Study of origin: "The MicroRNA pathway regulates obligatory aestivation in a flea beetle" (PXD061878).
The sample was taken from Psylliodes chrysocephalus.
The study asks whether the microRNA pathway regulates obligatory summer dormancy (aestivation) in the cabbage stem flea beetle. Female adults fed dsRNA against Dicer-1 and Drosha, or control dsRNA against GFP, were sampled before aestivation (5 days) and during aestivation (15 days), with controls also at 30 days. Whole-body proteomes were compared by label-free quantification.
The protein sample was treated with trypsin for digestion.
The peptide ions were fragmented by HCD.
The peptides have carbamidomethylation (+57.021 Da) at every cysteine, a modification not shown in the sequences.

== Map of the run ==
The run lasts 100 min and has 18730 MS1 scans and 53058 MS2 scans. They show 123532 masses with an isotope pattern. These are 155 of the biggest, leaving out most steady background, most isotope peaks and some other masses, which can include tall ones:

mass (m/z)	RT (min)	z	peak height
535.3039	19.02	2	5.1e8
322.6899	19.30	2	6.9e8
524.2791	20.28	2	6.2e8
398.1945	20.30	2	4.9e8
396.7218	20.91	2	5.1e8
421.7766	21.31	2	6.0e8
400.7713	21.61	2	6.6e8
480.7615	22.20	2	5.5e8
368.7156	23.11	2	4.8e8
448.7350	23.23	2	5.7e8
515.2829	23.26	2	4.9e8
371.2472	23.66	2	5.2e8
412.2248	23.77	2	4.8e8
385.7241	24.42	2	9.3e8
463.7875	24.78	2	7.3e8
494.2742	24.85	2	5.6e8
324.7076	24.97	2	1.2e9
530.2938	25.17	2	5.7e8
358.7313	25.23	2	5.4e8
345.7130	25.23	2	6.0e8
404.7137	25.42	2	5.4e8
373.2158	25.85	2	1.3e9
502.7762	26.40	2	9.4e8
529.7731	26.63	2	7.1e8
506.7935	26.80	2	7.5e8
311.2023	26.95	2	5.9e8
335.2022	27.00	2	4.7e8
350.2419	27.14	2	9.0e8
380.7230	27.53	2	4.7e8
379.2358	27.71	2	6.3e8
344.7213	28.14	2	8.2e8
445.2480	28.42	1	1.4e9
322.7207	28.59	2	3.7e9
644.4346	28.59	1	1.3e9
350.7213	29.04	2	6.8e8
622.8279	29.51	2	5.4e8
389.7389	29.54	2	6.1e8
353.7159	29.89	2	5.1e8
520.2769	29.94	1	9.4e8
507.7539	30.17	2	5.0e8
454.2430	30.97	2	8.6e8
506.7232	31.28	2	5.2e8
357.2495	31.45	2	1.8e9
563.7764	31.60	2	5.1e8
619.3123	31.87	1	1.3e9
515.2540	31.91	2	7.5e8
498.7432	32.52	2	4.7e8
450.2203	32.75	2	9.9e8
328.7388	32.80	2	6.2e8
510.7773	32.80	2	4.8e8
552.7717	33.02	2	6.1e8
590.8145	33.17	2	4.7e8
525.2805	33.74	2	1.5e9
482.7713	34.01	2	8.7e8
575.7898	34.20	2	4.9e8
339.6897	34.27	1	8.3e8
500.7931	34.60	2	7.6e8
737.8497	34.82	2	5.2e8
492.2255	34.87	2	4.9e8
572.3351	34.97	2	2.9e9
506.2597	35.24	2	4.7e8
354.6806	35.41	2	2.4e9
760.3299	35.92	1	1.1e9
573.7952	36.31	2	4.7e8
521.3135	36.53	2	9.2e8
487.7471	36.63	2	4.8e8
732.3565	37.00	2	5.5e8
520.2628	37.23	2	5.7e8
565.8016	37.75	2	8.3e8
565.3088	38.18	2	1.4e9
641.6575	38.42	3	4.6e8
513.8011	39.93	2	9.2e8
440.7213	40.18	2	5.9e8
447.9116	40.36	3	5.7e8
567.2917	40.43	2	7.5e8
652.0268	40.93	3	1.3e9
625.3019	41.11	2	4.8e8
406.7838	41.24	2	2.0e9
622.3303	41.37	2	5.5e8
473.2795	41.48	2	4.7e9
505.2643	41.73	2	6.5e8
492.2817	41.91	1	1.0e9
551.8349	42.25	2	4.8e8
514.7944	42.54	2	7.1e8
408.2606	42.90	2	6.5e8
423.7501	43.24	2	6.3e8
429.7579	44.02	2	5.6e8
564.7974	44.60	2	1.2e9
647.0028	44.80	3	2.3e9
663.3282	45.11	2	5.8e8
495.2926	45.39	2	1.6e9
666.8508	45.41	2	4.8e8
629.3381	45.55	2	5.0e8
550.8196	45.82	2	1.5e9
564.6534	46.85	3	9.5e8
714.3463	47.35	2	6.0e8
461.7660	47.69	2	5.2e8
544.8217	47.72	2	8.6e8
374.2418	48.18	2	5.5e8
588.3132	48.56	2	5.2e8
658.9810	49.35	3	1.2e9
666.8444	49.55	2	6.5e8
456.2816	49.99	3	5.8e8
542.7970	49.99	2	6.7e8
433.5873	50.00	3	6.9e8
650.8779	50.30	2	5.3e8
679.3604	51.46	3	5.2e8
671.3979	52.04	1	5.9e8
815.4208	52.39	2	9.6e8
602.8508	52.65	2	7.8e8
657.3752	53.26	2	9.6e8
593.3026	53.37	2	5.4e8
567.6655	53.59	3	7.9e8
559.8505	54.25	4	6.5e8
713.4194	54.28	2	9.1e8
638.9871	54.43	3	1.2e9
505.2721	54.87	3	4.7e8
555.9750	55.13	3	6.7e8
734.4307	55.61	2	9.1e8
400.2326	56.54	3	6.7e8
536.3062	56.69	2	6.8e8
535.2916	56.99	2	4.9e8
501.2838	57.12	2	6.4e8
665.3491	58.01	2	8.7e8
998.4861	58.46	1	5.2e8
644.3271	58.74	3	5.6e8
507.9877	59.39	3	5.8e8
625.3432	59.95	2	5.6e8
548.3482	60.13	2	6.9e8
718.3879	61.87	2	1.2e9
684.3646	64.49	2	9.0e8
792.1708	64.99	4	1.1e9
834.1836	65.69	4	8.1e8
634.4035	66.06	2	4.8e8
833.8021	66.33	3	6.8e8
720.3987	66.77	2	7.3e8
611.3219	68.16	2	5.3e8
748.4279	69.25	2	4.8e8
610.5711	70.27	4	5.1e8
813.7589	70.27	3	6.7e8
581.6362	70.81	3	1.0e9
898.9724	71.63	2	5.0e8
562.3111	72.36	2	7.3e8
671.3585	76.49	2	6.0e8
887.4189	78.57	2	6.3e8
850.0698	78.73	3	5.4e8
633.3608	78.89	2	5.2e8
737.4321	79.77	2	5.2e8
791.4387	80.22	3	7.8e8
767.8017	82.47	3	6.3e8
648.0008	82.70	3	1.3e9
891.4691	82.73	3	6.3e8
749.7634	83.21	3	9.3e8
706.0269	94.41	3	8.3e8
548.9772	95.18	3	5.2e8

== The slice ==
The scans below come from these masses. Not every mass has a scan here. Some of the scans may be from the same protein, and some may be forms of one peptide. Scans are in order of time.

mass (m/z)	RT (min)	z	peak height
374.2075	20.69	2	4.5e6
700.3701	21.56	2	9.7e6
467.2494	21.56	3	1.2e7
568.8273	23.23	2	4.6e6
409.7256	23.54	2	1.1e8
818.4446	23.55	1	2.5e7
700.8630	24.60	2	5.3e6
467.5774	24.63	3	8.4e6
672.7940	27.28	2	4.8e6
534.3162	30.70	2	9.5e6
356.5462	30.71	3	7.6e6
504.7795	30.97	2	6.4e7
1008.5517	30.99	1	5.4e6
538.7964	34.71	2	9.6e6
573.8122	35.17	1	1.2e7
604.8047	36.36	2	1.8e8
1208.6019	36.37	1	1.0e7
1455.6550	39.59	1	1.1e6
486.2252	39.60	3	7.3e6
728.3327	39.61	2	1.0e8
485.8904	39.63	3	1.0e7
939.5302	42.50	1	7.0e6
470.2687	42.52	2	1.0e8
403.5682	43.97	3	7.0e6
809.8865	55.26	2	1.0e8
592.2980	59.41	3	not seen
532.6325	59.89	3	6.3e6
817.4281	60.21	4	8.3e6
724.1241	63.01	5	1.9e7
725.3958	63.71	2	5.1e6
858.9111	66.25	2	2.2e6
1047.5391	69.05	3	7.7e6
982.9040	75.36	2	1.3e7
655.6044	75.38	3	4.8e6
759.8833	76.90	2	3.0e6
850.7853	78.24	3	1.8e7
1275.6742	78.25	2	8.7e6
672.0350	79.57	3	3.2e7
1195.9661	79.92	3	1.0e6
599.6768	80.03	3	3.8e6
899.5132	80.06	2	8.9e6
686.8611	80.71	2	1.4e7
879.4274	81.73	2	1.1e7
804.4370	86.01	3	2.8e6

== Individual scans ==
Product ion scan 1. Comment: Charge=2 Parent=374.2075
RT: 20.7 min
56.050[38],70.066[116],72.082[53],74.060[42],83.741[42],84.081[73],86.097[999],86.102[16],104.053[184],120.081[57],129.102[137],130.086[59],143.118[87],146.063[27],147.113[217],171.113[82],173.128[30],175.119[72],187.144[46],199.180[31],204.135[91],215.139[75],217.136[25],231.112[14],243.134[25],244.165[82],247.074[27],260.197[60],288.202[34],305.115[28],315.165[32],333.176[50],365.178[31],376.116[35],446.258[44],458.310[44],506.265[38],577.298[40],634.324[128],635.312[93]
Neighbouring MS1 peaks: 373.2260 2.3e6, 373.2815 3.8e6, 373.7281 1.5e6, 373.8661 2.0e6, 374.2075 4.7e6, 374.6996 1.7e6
Match: LGMIEGK [high, 99%]
Protein: C-type lectin domain-containing protein (PSYICH_LOCUS8948, A0A9P0CTI3)
Annotation:
- K-17 immonium, 84.081
- L/I immonium, 86.097
- M immonium, 104.053
- y1-18, 129.102
- y1-17, 130.086
- a2, 143.118
- y1, 147.113
- b2, 171.113
- y2, 204.135
- int IE-28, 215.139
- int IE, 243.134
- y3-18, 315.165
- y3, 333.176
- y4, 446.258
- y5, 577.298
- y6, 634.324

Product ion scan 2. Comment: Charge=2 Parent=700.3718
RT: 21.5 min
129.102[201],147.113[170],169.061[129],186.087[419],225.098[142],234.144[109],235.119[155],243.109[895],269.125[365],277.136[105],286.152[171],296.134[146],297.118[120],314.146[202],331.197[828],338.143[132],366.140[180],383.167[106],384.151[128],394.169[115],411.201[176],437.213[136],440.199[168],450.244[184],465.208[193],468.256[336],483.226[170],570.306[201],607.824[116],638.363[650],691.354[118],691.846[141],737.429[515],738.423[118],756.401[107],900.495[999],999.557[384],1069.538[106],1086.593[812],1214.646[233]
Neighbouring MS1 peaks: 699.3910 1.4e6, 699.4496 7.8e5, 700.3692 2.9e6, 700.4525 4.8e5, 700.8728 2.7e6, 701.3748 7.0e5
Match: ANGASVYVGIHPSK [high, 99%]
Protein: KOW domain-containing protein (PSYICH_LOCUS10398, A0A9P0CZF2)
Annotation:
- y1-18, 129.102
- y1, 147.113
- b2-17, 169.061
- b2, 186.087
- b3-18, 225.098
- y2, 234.144
- int HP, 235.119
- b3, 243.109
- a4, 286.152
- b4-18, 296.134
- b4-17, 297.118
- b4, 314.146
- y3, 331.197
- b5-18, 383.167
- b5-17, 384.151
- y4-18, 450.244
- y4, 468.256
- b6-17, 483.226
- y11-18(2+), 570.306
- y12(2+), 607.824
- y6, 638.363
- precursor-18(2+), 691.354
- precursor-17(2+), 691.846
- y7, 737.429
- y8, 900.495
- y9, 999.557
- b11, 1069.538
- y10, 1086.593
- y12, 1214.646

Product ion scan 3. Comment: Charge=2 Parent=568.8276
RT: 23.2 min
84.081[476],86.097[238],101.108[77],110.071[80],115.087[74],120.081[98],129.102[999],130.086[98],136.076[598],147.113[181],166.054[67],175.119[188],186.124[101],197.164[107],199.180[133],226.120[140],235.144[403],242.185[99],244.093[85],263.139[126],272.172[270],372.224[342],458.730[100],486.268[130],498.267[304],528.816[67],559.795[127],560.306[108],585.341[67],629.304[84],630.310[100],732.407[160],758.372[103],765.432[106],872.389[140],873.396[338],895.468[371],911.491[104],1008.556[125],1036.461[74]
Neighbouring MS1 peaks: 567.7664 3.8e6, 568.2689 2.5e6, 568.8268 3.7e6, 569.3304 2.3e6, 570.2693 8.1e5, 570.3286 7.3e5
Match: KLYFVNPQK [high, 99%]
Protein: C-type lectin domain-containing protein (PSYICH_LOCUS8948, A0A9P0CTI3)
Annotation:
- K-17 immonium, 84.081
- L/I immonium, 86.097
- a1, 101.108
- F immonium, 120.081
- y1-18, 129.102
- y1-17, 130.086
- Y immonium, 136.076
- y1, 147.113
- b2, 242.185
- y3, 372.224
- y4, 486.268
- precursor-17(2+), 560.306
- y5, 585.341
- y6, 732.407
- b6, 765.432
- y7, 895.468
- y8, 1008.556

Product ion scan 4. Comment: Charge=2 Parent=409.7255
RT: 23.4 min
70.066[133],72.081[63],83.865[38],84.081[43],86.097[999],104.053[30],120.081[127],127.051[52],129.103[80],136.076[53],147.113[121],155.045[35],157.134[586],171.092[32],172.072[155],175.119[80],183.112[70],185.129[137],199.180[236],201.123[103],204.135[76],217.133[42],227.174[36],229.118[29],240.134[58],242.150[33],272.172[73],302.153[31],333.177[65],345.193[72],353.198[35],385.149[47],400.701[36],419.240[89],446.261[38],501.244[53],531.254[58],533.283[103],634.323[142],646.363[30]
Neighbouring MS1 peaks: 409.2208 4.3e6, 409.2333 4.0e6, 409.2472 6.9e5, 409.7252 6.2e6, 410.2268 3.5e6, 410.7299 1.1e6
Relative to scan 1, the neutral mass is about 71.04 Da heavier. The peaks in common include scan 1's y1, y2, y3, y4 and y6. Shifted by that mass: that scan's b2 to 242.150 (b3 here).
Match: ALGMIEGK [high, 99%]
Protein: C-type lectin domain-containing protein (PSYICH_LOCUS8948, A0A9P0CTI3)
Annotation:
- K-17 immonium, 84.081
- L/I immonium, 86.097
- M immonium, 104.053
- y1-18, 129.103
- y1, 147.113
- a2, 157.134
- b2, 185.129
- y2, 204.135
- b3, 242.150
- int LGM, 302.153
- y3, 333.177
- y4, 446.261
- y6, 634.323

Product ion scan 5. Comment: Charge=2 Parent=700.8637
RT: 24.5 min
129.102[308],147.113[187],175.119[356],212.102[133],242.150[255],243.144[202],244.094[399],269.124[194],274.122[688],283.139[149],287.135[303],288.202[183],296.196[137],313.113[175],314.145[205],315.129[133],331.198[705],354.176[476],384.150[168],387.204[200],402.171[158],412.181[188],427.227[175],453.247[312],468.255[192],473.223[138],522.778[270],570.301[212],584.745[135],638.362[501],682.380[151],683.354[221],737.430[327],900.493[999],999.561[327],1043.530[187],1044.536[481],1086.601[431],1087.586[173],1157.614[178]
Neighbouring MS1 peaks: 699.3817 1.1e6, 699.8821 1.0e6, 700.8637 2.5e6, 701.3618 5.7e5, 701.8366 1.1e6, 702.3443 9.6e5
Compared with scan 2, this peptide measures about 0.98 Da heavier. Shared peaks include scan 2's y1, y3, y4, y6, y7, y8, y9 and y10. Shifted by that mass: that scan's b3 to 244.094, b4 to 315.129.
Match: AN[Deamidated]GASVYVGIHPSK [fairly high, 95%]
Protein: KOW domain-containing protein (PSYICH_LOCUS10398, A0A9P0CZF2)
Annotation:
- y1-18, 129.102
- y1, 147.113
- b3, 244.094
- a4, 287.135
- b4, 315.129
- y3, 331.198
- b5-18, 384.150
- y4, 468.255
- y6, 638.362
- y7, 737.430
- y8, 900.493
- y9, 999.561
- y10, 1086.601

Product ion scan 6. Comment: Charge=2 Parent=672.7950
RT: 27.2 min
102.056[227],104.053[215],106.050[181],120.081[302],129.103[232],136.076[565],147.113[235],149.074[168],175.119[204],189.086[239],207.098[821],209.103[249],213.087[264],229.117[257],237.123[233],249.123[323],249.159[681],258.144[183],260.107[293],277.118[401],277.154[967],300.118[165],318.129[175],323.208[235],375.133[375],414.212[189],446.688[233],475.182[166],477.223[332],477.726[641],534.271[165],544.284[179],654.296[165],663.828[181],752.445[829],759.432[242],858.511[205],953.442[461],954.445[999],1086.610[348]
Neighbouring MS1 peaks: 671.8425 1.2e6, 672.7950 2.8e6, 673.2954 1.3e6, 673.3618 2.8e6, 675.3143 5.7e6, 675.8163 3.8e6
Match: YTEESAASAVETS [low, 60%]; alternatively something unlisted [low, 40%]
Protein: KOW domain-containing protein (PSYICH_LOCUS10398, A0A9P0CZF2), if the peptide is right
Annotation:
- E immonium, 102.056
- y1, 106.050
- Y immonium, 136.076
- y2-18, 189.086
- y2, 207.098
- a2, 237.123
- y3-18, 318.129

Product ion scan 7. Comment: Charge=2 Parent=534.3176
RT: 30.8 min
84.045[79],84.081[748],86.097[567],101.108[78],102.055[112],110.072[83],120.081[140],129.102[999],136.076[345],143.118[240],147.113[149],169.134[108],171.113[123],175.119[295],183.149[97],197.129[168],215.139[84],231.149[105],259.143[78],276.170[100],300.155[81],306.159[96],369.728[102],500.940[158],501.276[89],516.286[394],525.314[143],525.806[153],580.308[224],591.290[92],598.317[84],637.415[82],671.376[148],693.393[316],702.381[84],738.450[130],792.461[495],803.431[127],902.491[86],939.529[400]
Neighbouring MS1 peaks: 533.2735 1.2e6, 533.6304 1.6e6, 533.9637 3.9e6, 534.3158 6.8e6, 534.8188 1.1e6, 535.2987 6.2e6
Match: KFVIYIER [high, 99%]
Protein: KOW domain-containing protein (PSYICH_LOCUS10398, A0A9P0CZF2)
Annotation:
- E-18 immonium, 84.045
- K-17 immonium, 84.081
- L/I immonium, 86.097
- a1, 101.108
- E immonium, 102.055
- F immonium, 120.081
- Y immonium, 136.076
- y1, 175.119
- b2-17, 259.143
- b2, 276.170
- precursor-18(2+), 525.314
- precursor-17(2+), 525.806
- y4, 580.308
- y5, 693.393
- y6, 792.461
- y7, 939.529

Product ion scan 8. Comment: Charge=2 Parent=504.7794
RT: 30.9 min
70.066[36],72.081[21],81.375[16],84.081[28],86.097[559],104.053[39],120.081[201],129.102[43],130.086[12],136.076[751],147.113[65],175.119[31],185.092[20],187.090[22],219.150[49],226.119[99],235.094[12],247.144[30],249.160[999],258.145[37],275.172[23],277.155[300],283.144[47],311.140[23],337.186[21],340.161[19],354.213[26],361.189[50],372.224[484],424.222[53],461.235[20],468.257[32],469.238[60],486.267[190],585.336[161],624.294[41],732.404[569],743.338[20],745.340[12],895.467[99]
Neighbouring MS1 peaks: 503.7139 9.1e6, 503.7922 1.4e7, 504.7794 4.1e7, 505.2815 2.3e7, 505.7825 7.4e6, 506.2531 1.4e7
Relative to scan 3, the neutral mass is about 128.10 Da lighter. Recurring here: scan 3's y1, y3, y4, y5, y6 and y7.
Match: LYFVNPQK [high, 99%]
Protein: C-type lectin domain-containing protein (PSYICH_LOCUS8948, A0A9P0CTI3)
Annotation:
- P immonium, 70.066
- V immonium, 72.081
- K-17 immonium, 84.081
- L/I immonium, 86.097
- F immonium, 120.081
- y1-18, 129.102
- y1-17, 130.086
- Y immonium, 136.076
- y1, 147.113
- int FV-28, 219.150
- int PQ, 226.119
- int FV, 247.144
- a2, 249.160
- y2-17, 258.145
- y2, 275.172
- b2, 277.155
- int YF-28, 283.144
- int YF, 311.140
- int NPQ, 340.161
- y3-18, 354.213
- int FVN, 361.189
- y3, 372.224
- b3, 424.222
- y4-18, 468.257
- y4-17, 469.238
- y4, 486.267
- y5, 585.336
- y6, 732.404
- y7, 895.467

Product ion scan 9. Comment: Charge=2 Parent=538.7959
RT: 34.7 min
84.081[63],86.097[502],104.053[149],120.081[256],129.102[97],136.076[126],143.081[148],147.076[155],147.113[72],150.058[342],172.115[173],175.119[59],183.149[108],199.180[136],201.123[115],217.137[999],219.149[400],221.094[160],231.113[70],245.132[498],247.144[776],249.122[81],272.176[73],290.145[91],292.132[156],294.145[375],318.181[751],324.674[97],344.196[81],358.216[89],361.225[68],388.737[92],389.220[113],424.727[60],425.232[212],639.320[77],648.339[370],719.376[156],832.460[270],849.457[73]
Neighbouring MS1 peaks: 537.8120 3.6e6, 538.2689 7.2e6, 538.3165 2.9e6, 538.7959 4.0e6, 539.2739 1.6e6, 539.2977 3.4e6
Match: MLIATDVASR [very low, 25%]; alternatively something unlisted [medium, 75%]
Protein: RNA helicase (PSYICH_LOCUS413, A0A9P0CIZ6), if the peptide is right
Annotation:
- L/I immonium, 86.097
- M immonium, 104.053
- y1, 175.119
- a2, 217.137
- b2, 245.132
- y6(2+), 324.674
- b3, 358.216
- y6, 648.339
- y7, 719.376
- y8, 832.460

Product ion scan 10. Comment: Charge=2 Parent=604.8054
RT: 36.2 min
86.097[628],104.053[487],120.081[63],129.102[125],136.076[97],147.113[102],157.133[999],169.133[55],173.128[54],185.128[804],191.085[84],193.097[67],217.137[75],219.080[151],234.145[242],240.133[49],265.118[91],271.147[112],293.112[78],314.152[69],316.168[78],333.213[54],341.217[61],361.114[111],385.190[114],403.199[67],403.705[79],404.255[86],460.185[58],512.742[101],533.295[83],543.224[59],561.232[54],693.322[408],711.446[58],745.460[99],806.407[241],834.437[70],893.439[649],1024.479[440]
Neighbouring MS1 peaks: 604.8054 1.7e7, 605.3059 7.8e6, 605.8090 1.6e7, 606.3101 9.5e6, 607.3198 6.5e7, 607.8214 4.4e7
Match: ALMSICEAVSK [high, 99%]
Protein: C-type lectin domain-containing protein (PSYICH_LOCUS8948, A0A9P0CTI3)
Annotation:
- L/I immonium, 86.097
- M immonium, 104.053
- y1-18, 129.102
- y1, 147.113
- a2, 157.133
- b2, 185.128
- int MS-28, 191.085
- int MS, 219.080
- y2, 234.145
- b3, 316.168
- y3, 333.213
- b4-18, 385.190
- b4, 403.199
- y7(2+), 403.705
- int CEAV, 460.185
- y9(2+), 512.742
- y5, 533.295
- y6, 693.322
- y7, 806.407
- y8, 893.439
- y9, 1024.479

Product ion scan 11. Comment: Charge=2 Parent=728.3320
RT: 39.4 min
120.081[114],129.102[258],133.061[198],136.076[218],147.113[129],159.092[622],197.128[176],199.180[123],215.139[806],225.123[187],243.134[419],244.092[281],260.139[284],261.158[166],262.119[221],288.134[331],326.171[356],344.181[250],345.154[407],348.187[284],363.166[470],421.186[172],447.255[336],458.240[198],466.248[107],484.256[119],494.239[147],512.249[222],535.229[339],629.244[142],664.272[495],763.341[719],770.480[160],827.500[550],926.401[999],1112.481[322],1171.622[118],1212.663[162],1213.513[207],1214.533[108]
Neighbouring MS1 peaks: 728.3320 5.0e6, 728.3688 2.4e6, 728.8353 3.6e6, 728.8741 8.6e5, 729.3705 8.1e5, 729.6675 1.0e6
Match: ELTWYVENCNK [high, 99%]
Protein: C-type lectin domain-containing protein (PSYICH_LOCUS8948, A0A9P0CTI3)
Annotation:
- y1-18, 129.102
- Y immonium, 136.076
- y1, 147.113
- W immonium, 159.092
- a2, 215.139
- b2-18, 225.123
- b2, 243.134
- int TW-28, 260.139
- y2, 261.158
- int TW, 288.134
- b3-18, 326.171
- b3, 344.181
- y3, 421.186
- b4-18, 512.249
- y4, 535.229
- y5, 664.272
- y6, 763.341
- y7, 926.401
- y8, 1112.481
Probably mixed in: DQGDNVGPLIVSNK, charge 2, m/z 728.38; its peaks: b2 244.092, y3 348.187, y4 447.255, y7 770.480, y8 827.500, y12 1212.663

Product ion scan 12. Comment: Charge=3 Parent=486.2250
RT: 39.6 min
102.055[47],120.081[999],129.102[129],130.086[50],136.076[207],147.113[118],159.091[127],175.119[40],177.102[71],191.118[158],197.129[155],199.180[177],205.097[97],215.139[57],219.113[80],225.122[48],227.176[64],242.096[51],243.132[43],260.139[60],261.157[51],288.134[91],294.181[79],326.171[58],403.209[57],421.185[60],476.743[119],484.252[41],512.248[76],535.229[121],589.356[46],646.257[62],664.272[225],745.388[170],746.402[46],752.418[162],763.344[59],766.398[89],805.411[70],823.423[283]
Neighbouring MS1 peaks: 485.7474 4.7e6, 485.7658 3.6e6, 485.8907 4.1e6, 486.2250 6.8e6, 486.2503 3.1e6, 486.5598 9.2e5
Match: ELTWYVENCNK selected as M+1 [high, 99%]
Protein: C-type lectin domain-containing protein (PSYICH_LOCUS8948, A0A9P0CTI3)
Annotation:
- a1, 102.055
- y1-18, 129.102
- y1-17, 130.086
- Y immonium, 136.076
- y1, 147.113
- W immonium, 159.091
- a2, 215.139
- b2-18, 225.122
- b2, 243.132
- y2, 261.157
- b3-18, 326.171
- y3, 421.185
- b4-18, 512.248
- y4, 535.229
- y5-18, 646.257
- y5, 664.272
- y6, 763.344

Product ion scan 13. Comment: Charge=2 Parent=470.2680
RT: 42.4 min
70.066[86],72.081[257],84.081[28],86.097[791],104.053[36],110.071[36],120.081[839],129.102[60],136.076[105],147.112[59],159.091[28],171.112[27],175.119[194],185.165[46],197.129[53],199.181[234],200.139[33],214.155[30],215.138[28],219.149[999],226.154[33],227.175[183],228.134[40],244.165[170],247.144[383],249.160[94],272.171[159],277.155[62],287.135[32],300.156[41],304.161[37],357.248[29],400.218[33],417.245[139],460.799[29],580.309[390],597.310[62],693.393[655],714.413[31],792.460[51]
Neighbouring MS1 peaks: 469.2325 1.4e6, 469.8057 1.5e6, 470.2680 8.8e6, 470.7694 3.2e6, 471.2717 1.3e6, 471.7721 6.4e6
Compared with scan 7, this peptide measures about 128.10 Da lighter. Shared peaks include that scan's y1, y4, y5 and y6.
Match: FVIYIER [high, 99%]
Protein: KOW domain-containing protein (PSYICH_LOCUS10398, A0A9P0CZF2)
Annotation:
- V immonium, 72.081
- L/I immonium, 86.097
- F immonium, 120.081
- Y immonium, 136.076
- y1, 175.119
- a2, 219.149
- b2, 247.144
- int IY-28, 249.160
- int IY, 277.155
- y2-17, 287.135
- y2, 304.161
- y3-17, 400.218
- y3, 417.245
- y4, 580.309
- y5, 693.393
- y6, 792.460

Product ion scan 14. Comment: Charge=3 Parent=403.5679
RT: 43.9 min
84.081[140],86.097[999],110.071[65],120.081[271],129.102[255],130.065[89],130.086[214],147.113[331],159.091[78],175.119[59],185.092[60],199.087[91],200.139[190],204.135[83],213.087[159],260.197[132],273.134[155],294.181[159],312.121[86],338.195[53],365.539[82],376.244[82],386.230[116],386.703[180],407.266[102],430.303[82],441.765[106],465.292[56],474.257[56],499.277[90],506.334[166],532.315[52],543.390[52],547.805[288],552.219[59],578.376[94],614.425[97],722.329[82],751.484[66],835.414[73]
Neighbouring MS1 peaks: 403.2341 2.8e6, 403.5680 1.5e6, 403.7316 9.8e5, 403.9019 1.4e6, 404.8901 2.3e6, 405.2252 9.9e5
Match: IPDMHAIGILK selected as M+1 [high, 99%]
Protein: Carboxylesterase type B domain-containing protein (PSYICH_LOCUS2088, A0A9P0CJ15)
Annotation:
- K-17 immonium, 84.081
- L/I immonium, 86.097
- H immonium, 110.071
- y1-18, 129.102
- y1-17, 130.086
- y1, 147.113
- int PD-28, 185.092
- int PD, 213.087
- y2, 260.197
- y10(3+), 365.539
- y7(2+), 376.244
- y4, 430.303
- y8(2+), 441.765
- y9(2+), 499.277
- y5, 543.390
- y10(2+), 547.805
- y6, 614.425
- y7, 751.484
- b8, 835.414

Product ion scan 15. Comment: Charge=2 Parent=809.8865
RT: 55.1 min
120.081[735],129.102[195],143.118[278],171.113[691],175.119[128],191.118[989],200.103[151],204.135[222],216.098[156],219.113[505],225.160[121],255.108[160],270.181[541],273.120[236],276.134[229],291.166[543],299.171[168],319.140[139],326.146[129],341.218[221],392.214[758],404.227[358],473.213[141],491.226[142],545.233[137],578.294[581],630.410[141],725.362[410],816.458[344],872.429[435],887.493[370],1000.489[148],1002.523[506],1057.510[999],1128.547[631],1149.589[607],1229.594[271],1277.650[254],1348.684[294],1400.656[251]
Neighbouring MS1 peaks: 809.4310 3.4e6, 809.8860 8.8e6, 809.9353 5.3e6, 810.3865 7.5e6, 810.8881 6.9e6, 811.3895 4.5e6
Match: AFGNTAGQFFWTSGK [high, 99%]
Protein: C-type lectin domain-containing protein (PSYICH_LOCUS8948, A0A9P0CTI3)
Annotation:
- F immonium, 120.081
- y1-18, 129.102
- a2, 191.118
- y2, 204.135
- int NT, 216.098
- b2, 219.113
- int GNT-18, 255.108
- int GNT, 273.120
- b3, 276.134
- y3, 291.166
- int FGN, 319.140
- y4, 392.214
- b5-18, 473.213
- b5, 491.226
- b6-17, 545.233
- y5, 578.294
- y6, 725.362
- y7, 872.429
- y8, 1000.489
- y9, 1057.510
- y10, 1128.547
- y11, 1229.594
- y13, 1400.656
Probably mixed in: AVVAQFDAGELITQR, charge 2, m/z 809.43; its peaks: b2 171.113, y1 175.119, b3 270.181, b4 341.218, y3 404.227, y7 816.458, y8 887.493, y9 1002.523, y10 1149.589, y11 1277.650, y12 1348.684

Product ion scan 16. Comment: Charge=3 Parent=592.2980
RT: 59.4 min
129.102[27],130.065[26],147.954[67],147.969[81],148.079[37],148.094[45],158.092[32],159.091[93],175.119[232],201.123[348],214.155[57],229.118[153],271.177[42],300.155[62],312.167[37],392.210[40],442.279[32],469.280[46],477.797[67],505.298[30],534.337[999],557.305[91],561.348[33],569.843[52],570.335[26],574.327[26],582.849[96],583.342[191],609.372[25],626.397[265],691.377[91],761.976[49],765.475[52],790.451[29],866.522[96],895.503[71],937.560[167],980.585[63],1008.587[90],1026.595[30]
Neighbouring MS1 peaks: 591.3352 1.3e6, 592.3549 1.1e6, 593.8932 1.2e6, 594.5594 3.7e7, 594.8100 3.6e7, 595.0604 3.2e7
Match: QIPSGSDNWVWLSTGK [fairly high, 90%]
Protein: C-type lectin domain-containing protein (PSYICH_LOCUS8948, A0A9P0CTI3)
Annotation:
- y1-18, 129.102
- W immonium, 159.091
- a2, 214.155
- y4, 392.210
- y5, 505.298
- y6, 691.377
- y7, 790.451

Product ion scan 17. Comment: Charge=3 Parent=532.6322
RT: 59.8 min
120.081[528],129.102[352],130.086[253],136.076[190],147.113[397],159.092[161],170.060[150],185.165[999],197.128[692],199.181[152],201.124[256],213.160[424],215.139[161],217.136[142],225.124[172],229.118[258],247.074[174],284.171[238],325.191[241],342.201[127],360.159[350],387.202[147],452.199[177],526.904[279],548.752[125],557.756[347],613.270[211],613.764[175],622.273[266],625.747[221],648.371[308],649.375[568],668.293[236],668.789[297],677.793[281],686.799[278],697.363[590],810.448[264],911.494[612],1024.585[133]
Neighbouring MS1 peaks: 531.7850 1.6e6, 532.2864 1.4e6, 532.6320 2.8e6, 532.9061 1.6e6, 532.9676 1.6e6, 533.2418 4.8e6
Match: no confident match

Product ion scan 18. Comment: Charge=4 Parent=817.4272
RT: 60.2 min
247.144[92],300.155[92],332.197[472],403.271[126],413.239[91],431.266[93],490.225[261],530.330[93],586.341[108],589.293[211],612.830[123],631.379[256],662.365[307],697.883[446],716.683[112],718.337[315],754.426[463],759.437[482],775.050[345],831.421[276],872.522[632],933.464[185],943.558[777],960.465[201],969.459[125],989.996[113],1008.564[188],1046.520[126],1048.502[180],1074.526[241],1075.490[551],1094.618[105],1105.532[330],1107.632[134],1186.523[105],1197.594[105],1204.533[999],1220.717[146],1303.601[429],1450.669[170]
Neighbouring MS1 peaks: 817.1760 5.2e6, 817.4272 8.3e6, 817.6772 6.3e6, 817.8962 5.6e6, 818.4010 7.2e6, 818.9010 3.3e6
Match: KACEARPGLQLVAIENDDDNLAIQTELIR selected as M+1 [fairly high, 90%]
Protein: C-type lectin domain-containing protein (PSYICH_LOCUS8948, A0A9P0CTI3)
Annotation:
- int VAIE, 413.239
- y4, 530.330
- b11(2+), 612.830
- y5, 631.379
- b12(2+), 662.365
- b13(2+), 697.883
- b14(2+), 754.426
- y6, 759.437
- b21(3+), 775.050
- y7, 872.522
- y8, 943.558
- b19(2+), 1048.502
- b20(2+), 1105.532
- b22(2+), 1197.594

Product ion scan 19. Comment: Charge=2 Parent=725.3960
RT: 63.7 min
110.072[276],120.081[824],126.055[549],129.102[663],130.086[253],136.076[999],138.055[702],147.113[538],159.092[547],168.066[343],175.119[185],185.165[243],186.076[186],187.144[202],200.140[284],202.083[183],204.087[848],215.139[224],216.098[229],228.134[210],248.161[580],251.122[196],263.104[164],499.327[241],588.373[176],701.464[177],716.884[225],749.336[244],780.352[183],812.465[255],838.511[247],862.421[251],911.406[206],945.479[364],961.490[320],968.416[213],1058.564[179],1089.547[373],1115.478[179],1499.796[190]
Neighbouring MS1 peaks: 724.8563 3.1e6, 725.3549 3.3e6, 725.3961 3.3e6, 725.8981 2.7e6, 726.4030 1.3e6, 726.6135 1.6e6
Match: [Gln->pyro-Glu]-QSIWNHLVQITK [high, 98%]
Protein: Uncharacterized protein (PSYICH_LOCUS2187, A0A9P0G875)
Annotation:
- H immonium, 110.072
- y1-18, 129.102
- y1-17, 130.086
- y1, 147.113
- W immonium, 159.092
- y2, 248.161
- y5, 588.373
- precursor-17(2+), 716.884
- b6, 749.336
- y7, 838.511
- b7, 862.421
- b8, 961.490
- b9, 1089.547

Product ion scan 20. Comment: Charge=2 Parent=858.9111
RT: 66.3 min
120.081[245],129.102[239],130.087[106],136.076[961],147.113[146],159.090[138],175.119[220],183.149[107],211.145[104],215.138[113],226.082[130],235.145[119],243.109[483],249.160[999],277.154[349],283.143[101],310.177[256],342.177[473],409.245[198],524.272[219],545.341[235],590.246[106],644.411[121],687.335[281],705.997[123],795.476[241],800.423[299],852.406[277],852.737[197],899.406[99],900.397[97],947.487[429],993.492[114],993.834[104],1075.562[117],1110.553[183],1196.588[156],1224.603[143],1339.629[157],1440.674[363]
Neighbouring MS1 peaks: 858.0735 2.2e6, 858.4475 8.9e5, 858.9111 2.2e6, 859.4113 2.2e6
Match: LYTDNYFLYDVYK [high, 99%]
Protein: Carboxylesterase type B domain-containing protein (PSYICH_LOCUS2088, A0A9P0CJ15)
Annotation:
- F immonium, 120.081
- y1-18, 129.102
- y1-17, 130.087
- Y immonium, 136.076
- y1, 147.113
- a2, 249.160
- b2, 277.154
- y2, 310.177
- y3, 409.245
- y4, 524.272
- b5-17, 590.246
- y5, 687.335
- y6, 800.423
- y7, 947.487
- y8, 1110.553
- y9, 1224.603
- y10, 1339.629
- y11, 1440.674

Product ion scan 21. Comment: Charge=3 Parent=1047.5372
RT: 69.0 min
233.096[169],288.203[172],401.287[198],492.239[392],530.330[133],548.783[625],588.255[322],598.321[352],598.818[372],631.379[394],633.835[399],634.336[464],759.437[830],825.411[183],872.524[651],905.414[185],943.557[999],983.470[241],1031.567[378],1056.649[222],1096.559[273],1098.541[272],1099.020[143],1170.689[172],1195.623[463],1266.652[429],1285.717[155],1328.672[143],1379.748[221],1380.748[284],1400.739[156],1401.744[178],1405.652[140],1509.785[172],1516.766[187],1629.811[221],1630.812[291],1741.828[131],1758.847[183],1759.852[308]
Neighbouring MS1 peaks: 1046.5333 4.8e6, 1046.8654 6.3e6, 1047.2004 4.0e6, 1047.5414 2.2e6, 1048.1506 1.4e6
Match: ACEARPGLQLVAIENDDDNLAIQTELIR selected as M+3 [high, 98%]
Protein: C-type lectin domain-containing protein (PSYICH_LOCUS8948, A0A9P0CTI3)
Annotation:
- y2, 288.203
- y3, 401.287
- b9(2+), 492.239
- y4, 530.330
- b10(2+), 548.783
- b5, 588.255
- b11(2+), 598.321
- b11(2+)+i, 598.818
- y5, 631.379
- b12(2+), 633.835
- b12(2+)+i, 634.336
- y6, 759.437
- y7, 872.524
- y8, 943.557
- b9, 983.470
- y9, 1056.649
- b10, 1096.559
- y10, 1170.689
- b11, 1195.623
- b12, 1266.652
- y11, 1285.717
- b13, 1379.748
- y25-17(2+), 1380.748
- y12, 1400.739
- y12+i, 1401.744
- y14, 1629.811
- y14+i, 1630.812
- y15-17, 1741.828
- y15, 1758.847
- y15+i, 1759.852

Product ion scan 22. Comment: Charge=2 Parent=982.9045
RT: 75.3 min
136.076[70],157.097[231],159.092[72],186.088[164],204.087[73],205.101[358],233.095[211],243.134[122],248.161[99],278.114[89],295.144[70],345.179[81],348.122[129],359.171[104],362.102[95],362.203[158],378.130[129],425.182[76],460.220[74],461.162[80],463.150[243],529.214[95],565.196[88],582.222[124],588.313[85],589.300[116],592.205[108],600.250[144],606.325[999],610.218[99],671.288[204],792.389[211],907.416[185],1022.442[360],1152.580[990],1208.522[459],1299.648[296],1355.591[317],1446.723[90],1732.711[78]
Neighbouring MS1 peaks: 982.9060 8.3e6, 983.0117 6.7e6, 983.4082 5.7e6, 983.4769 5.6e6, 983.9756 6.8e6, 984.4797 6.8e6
Match: TMDDFFWDDGEPFNTK [high, 99%]
Protein: C-type lectin domain-containing protein (PSYICH_LOCUS8948, A0A9P0CTI3)
Annotation:
- W immonium, 159.092
- a2, 205.101
- b2, 233.095
- y2, 248.161
- int FF, 295.144
- y3-17, 345.179
- b3, 348.122
- int PFN, 359.171
- int MDD, 362.102
- y3, 362.203
- int DDF, 378.130
- int PFNT, 460.220
- b4, 463.150
- a5, 582.222
- y5-18, 588.313
- y5-17, 589.300
- b5-18, 592.205
- y5, 606.325
- b5, 610.218
- y7, 792.389
- y8, 907.416
- y9, 1022.442
- y10, 1208.522
- y11, 1355.591
- y14, 1732.711

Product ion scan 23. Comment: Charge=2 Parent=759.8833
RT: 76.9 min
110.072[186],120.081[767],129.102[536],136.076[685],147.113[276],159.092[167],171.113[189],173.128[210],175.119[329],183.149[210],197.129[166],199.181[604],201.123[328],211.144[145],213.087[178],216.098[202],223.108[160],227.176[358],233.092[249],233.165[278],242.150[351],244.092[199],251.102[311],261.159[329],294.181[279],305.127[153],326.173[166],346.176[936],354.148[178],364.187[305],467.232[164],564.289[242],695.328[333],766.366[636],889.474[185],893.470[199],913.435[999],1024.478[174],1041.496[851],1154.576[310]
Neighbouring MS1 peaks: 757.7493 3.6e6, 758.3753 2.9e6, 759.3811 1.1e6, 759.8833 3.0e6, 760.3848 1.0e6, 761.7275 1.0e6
Match: YSLLQFAMQNFR selected as M+1 [high, 99%]
Protein: Unconventional myosin-XV (PSYICH_LOCUS6995, A0A9P0GDX1)
Annotation:
- F immonium, 120.081
- Y immonium, 136.076
- int SL-28, 173.128
- y1, 175.119
- int LL-28, 199.181
- int SL, 201.123
- a2, 223.108
- int LL, 227.176
- b2-18, 233.092
- int LQ, 242.150
- b2, 251.102
- b3-18, 346.176
- b3, 364.187
- y4, 564.289
- y5, 695.328
- y6, 766.366
- y7, 913.435
- y8, 1041.496
- y9, 1154.576

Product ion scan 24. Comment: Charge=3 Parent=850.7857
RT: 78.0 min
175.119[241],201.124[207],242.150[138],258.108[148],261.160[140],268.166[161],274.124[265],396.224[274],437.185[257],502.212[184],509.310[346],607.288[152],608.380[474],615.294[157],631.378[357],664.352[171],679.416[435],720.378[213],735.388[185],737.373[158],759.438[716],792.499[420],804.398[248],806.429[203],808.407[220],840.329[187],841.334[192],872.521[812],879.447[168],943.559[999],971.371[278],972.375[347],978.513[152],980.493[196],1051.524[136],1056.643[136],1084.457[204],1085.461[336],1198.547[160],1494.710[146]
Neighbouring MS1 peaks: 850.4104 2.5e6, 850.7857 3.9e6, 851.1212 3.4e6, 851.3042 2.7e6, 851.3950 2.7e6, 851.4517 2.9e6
Match: PGLQLVAIENDDDNLAIQTELIR [high, 99%]
Protein: C-type lectin domain-containing protein (PSYICH_LOCUS8948, A0A9P0CTI3)
Annotation:
- y1, 175.119
- int LQ, 242.150
- b3, 268.166
- b4, 396.224
- b5, 509.310
- b6, 608.380
- y5, 631.378
- b7, 679.416
- y6, 759.438
- b8, 792.499
- y7, 872.521
- y8, 943.559
- y9, 1056.643
- b14, 1494.710

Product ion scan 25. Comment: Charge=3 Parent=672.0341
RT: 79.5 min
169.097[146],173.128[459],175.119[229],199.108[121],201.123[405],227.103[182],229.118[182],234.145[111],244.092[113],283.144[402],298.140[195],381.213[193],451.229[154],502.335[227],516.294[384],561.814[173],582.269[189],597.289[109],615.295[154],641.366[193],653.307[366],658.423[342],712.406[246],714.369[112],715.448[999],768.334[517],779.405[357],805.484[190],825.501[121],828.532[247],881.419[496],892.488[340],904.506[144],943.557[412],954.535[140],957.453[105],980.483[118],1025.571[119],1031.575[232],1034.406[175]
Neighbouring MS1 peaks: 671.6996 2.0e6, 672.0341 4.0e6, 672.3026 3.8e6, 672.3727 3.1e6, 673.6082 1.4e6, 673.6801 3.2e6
Match: ISVNHLDIPAELAFIFSK [fairly high, 90%]
Protein: Unconventional myosin-XV (PSYICH_LOCUS6995, A0A9P0GDX1)
Annotation:
- a2, 173.128
- b2, 201.123
- y2, 234.145
- int PAE, 298.140
- y3, 381.213
- y10(2+), 561.814
- y5, 641.366
- y6, 712.406
- b7, 779.405
- b8, 892.488
- y8, 954.535
- y9, 1025.571
Probably mixed in: VTLDDAVENIDIGGVTLLR, charge 3, m/z 671.70; its peaks: y1 175.119, y4 502.335, b6 615.295, y6 658.423, b7 714.369, y7 715.448, y8 828.532, y9 943.557, b9 957.453

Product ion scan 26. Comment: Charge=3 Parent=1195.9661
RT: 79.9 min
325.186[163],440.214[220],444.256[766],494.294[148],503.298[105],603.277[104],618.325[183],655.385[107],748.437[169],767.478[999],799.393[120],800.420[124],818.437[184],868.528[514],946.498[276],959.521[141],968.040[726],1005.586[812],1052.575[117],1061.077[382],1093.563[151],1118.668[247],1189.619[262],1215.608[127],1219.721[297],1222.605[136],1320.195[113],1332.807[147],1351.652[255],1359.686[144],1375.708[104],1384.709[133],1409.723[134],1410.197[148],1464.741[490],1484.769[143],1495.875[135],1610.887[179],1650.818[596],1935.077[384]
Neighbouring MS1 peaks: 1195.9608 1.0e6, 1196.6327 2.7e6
Match: no reliable match

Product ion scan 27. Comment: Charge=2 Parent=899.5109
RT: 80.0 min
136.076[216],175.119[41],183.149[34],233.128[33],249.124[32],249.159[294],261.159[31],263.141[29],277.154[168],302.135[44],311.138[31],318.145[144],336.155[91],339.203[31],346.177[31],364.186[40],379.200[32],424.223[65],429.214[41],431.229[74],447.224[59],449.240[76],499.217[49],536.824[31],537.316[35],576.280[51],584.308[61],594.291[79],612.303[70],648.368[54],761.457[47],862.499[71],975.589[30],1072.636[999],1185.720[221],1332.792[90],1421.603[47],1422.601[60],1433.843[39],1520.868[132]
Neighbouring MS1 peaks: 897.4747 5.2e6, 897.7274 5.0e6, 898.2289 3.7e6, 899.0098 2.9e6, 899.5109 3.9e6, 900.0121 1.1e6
Match: YISTFLPLTLATTSLR selected as M+1 [high, 99%]
Protein: Uncharacterized protein (PSYICH_LOCUS2187, A0A9P0G875)
Annotation:
- Y immonium, 136.076
- y1, 175.119
- int TF, 249.124
- a2, 249.159
- int FL, 261.159
- b2, 277.154
- int STF-18, 318.145
- int STF, 336.155
- b3-18, 346.177
- b3, 364.186
- b4-18, 447.224
- int ISTF, 449.240
- y10(2+), 536.824
- a5, 584.308
- b5-18, 594.291
- b5, 612.303
- y6, 648.368
- y7, 761.457
- y8, 862.499
- y9, 975.589
- y10, 1072.636
- y11, 1185.720
- y12, 1332.792
- y13, 1433.843
- y14, 1520.868

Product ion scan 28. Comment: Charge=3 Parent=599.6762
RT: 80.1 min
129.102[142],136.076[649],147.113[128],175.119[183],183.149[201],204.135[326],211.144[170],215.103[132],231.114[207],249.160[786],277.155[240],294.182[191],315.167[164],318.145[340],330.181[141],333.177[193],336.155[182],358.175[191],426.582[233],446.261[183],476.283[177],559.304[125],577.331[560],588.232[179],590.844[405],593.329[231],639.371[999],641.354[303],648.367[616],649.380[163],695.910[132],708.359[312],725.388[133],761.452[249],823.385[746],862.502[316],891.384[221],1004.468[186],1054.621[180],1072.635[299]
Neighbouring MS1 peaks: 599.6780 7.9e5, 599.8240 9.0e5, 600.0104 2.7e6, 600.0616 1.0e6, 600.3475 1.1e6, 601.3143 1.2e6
Match: YISTFLPLTLATTSLR [high, 99%]
Protein: Uncharacterized protein (PSYICH_LOCUS2187, A0A9P0G875)
Annotation:
- Y immonium, 136.076
- y1, 175.119
- a2, 249.160
- b2, 277.155
- int STF-18, 318.145
- int STF, 336.155
- y4, 476.283
- y5, 577.331
- y6, 648.367
- b6, 725.388
- y7, 761.452
- y8, 862.502
- y10-18, 1054.621
- y10, 1072.635

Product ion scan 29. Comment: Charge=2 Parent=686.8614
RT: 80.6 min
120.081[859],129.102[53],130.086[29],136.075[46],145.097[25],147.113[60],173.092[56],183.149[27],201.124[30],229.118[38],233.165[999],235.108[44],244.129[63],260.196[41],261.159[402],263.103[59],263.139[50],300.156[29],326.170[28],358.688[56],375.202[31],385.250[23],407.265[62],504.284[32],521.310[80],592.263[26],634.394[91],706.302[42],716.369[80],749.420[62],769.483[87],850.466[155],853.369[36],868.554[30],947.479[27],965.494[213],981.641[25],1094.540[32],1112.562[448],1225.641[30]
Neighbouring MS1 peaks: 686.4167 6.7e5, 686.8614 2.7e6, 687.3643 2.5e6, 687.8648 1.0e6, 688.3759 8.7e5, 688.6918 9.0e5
Match: FLFDTDLNFLK [high, 99%]
Protein: Carboxylesterase type B domain-containing protein (PSYICH_LOCUS2088, A0A9P0CJ15)
Annotation:
- F immonium, 120.081
- y1-18, 129.102
- y1-17, 130.086
- y1, 147.113
- int DL-28, 201.124
- int DL, 229.118
- a2, 233.165
- int FD-28, 235.108
- y2, 260.196
- b2, 261.159
- int FD, 263.103
- int LNF, 375.202
- y3, 407.265
- y4-17, 504.284
- y4, 521.310
- y5, 634.394
- y6, 749.420
- y7, 850.466
- y8-18, 947.479
- y8, 965.494
- y9, 1112.562
- y10, 1225.641

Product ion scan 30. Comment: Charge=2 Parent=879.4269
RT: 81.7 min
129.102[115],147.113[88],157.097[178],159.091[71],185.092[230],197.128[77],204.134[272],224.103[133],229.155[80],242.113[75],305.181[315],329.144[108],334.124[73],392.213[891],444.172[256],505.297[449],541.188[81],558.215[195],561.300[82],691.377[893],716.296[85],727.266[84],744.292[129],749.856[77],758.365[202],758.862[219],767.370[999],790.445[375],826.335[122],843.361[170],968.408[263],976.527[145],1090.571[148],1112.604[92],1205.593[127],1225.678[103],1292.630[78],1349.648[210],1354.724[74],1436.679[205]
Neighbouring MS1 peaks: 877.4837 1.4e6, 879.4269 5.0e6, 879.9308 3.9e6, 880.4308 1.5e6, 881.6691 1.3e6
Compared with scan 16, this peptide measures about 17.03 Da lighter. The peaks in common include that scan's y4, y5, y6 and y7.
Match: [Gln->pyro-Glu]-QIPSGSDNWVWLSTGK [high, 99%]
Protein: C-type lectin domain-containing protein (PSYICH_LOCUS8948, A0A9P0CTI3)
Annotation:
- y1-18, 129.102
- y1, 147.113
- int PS-28, 157.097
- W immonium, 159.091
- int PS, 185.092
- a2, 197.128
- y2, 204.134
- int PSG-18, 224.103
- int PSG, 242.113
- y3, 305.181
- int PSGS, 329.144
- y4, 392.213
- int PSGSD, 444.172
- y5, 505.297
- int PSGSDN, 558.215
- y6, 691.377
- y14-18(2+), 758.365
- y14-17(2+), 758.862
- y14(2+), 767.370
- y7, 790.445
- b9, 968.408
- y8, 976.527
- y9, 1090.571
- y10, 1205.593
- y11, 1292.630
- y12, 1349.648
- y13, 1436.679

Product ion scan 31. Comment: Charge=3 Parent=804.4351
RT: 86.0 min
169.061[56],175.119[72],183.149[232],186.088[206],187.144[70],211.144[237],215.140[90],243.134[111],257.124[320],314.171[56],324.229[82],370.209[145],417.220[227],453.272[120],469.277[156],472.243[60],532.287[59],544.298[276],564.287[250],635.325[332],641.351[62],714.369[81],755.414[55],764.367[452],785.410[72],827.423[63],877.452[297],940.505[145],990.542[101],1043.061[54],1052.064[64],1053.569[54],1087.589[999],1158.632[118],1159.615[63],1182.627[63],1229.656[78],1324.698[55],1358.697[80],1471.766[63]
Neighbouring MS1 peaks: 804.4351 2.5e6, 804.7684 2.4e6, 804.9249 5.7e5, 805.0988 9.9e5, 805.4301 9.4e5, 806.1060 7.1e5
Match: GQALVTEQILEAAPLLEAFGNAR [high, 99%]
Protein: Unconventional myosin-XV (PSYICH_LOCUS6995, A0A9P0GDX1)
Annotation:
- b2-17, 169.061
- y1, 175.119
- int PL-28, 183.149
- b2, 186.088
- int PL, 211.144
- int LE-28, 215.140
- int LE, 243.134
- b3, 257.124
- int LEA, 314.171
- int PLL, 324.229
- b4, 370.209
- y4, 417.220
- int PLLE, 453.272
- b5, 469.277
- int TEQI, 472.243
- y10(2+), 544.298
- y5, 564.287
- y6, 635.325
- y7, 764.367
- b8, 827.423
- y8, 877.452
- b9, 940.505
- y9, 990.542
- y10, 1087.589
- y11, 1158.632
- b11, 1182.627
- y12, 1229.656
- b13, 1324.698
- y13, 1358.697

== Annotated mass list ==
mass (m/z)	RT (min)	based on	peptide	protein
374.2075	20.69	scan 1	LGMIEGK	C-type lectin domain-containing protein (A0A9P0CTI3)
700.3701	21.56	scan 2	ANGASVYVGIHPSK	KOW domain-containing protein (A0A9P0CZF2)
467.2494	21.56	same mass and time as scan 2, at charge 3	ANGASVYVGIHPSK	KOW domain-containing protein (A0A9P0CZF2)
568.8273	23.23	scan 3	KLYFVNPQK	C-type lectin domain-containing protein (A0A9P0CTI3)
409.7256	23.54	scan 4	ALGMIEGK	C-type lectin domain-containing protein (A0A9P0CTI3)
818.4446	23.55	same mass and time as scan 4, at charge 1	ALGMIEGK	C-type lectin domain-containing protein (A0A9P0CTI3)
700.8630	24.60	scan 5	AN[Deamidated]GASVYVGIHPSK	KOW domain-containing protein (A0A9P0CZF2)
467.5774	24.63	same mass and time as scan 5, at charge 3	AN[Deamidated]GASVYVGIHPSK	KOW domain-containing protein (A0A9P0CZF2)
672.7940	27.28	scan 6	YTEESAASAVETS (uncertain)	KOW domain-containing protein (A0A9P0CZF2), if the peptide is right
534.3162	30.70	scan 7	KFVIYIER	KOW domain-containing protein (A0A9P0CZF2)
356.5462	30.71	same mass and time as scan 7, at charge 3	KFVIYIER	KOW domain-containing protein (A0A9P0CZF2)
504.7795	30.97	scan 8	LYFVNPQK	C-type lectin domain-containing protein (A0A9P0CTI3)
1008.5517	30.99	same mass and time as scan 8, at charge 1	LYFVNPQK	C-type lectin domain-containing protein (A0A9P0CTI3)
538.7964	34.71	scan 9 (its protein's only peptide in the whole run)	MLIATDVASR (only a guess)	RNA helicase (A0A9P0CIZ6), if the peptide is right (rests on one peptide)
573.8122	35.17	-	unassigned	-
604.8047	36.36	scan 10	ALMSICEAVSK	C-type lectin domain-containing protein (A0A9P0CTI3)
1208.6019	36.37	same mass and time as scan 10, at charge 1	ALMSICEAVSK	C-type lectin domain-containing protein (A0A9P0CTI3)
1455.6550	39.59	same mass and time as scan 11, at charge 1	ELTWYVENCNK	C-type lectin domain-containing protein (A0A9P0CTI3)
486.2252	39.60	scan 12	ELTWYVENCNK selected as M+1	C-type lectin domain-containing protein (A0A9P0CTI3)
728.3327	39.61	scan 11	ELTWYVENCNK	C-type lectin domain-containing protein (A0A9P0CTI3)
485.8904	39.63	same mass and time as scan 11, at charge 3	ELTWYVENCNK	C-type lectin domain-containing protein (A0A9P0CTI3)
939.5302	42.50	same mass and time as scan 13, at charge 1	FVIYIER	KOW domain-containing protein (A0A9P0CZF2)
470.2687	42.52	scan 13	FVIYIER	KOW domain-containing protein (A0A9P0CZF2)
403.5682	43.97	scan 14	IPDMHAIGILK selected as M+1	Carboxylesterase type B domain-containing protein (A0A9P0CJ15)
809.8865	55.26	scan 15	AFGNTAGQFFWTSGK	C-type lectin domain-containing protein (A0A9P0CTI3)
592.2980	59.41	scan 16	QIPSGSDNWVWLSTGK	C-type lectin domain-containing protein (A0A9P0CTI3)
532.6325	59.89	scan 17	unassigned	-
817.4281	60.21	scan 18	KACEARPGLQLVAIENDDDNLAIQTELIR selected as M+1	C-type lectin domain-containing protein (A0A9P0CTI3)
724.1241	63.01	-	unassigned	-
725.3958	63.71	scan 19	[Gln->pyro-Glu]-QSIWNHLVQITK	Uncharacterized protein (A0A9P0G875)
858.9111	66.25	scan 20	LYTDNYFLYDVYK	Carboxylesterase type B domain-containing protein (A0A9P0CJ15)
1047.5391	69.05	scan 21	ACEARPGLQLVAIENDDDNLAIQTELIR selected as M+3	C-type lectin domain-containing protein (A0A9P0CTI3)
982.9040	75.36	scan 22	TMDDFFWDDGEPFNTK	C-type lectin domain-containing protein (A0A9P0CTI3)
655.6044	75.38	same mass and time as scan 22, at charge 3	TMDDFFWDDGEPFNTK	C-type lectin domain-containing protein (A0A9P0CTI3)
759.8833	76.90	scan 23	YSLLQFAMQNFR selected as M+1	Unconventional myosin-XV (A0A9P0GDX1)
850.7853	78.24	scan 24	PGLQLVAIENDDDNLAIQTELIR	C-type lectin domain-containing protein (A0A9P0CTI3)
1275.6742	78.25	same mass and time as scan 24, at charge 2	PGLQLVAIENDDDNLAIQTELIR	C-type lectin domain-containing protein (A0A9P0CTI3)
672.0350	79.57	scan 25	ISVNHLDIPAELAFIFSK	Unconventional myosin-XV (A0A9P0GDX1)
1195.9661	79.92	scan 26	unassigned	-
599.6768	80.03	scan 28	YISTFLPLTLATTSLR	Uncharacterized protein (A0A9P0G875)
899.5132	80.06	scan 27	YISTFLPLTLATTSLR selected as M+1	Uncharacterized protein (A0A9P0G875)
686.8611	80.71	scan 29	FLFDTDLNFLK	Carboxylesterase type B domain-containing protein (A0A9P0CJ15)
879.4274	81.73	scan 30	[Gln->pyro-Glu]-QIPSGSDNWVWLSTGK	C-type lectin domain-containing protein (A0A9P0CTI3)
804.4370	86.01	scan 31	GQALVTEQILEAAPLLEAFGNAR	Unconventional myosin-XV (A0A9P0GDX1)

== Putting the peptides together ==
- Scans 1, 3, 4, 8, 10, 11, 12, 15, 16, 18, 21, 22, 24 and 30: 12 peptides of C-type lectin domain-containing protein (PSYICH_LOCUS8948, A0A9P0CTI3). These scans cover residues 35-43, 51-126 and 132-161 of its 161 residues.
- Scans 2, 5, 7 and 13: 3 peptides of KOW domain-containing protein (PSYICH_LOCUS10398, A0A9P0CZF2). These scans cover residues 77-84 and 90-103 of its 149 residues. Scan 6 may belong here too.
- Scans 14, 20 and 29: 3 peptides of Carboxylesterase type B domain-containing protein (PSYICH_LOCUS2088, A0A9P0CJ15). These scans cover residues 264-274, 379-391 and 409-419 of its 531 residues.
- Scans 19, 27 and 28: 2 peptides of Uncharacterized protein (PSYICH_LOCUS2187, A0A9P0G875). These scans cover residues 238-249 and 739-754 of its 795 residues.
- Scans 23, 25 and 31: 3 peptides of Unconventional myosin-XV (PSYICH_LOCUS6995, A0A9P0GDX1). These scans cover residues 182-204, 907-924 and 2496-2507 of its 3015 residues.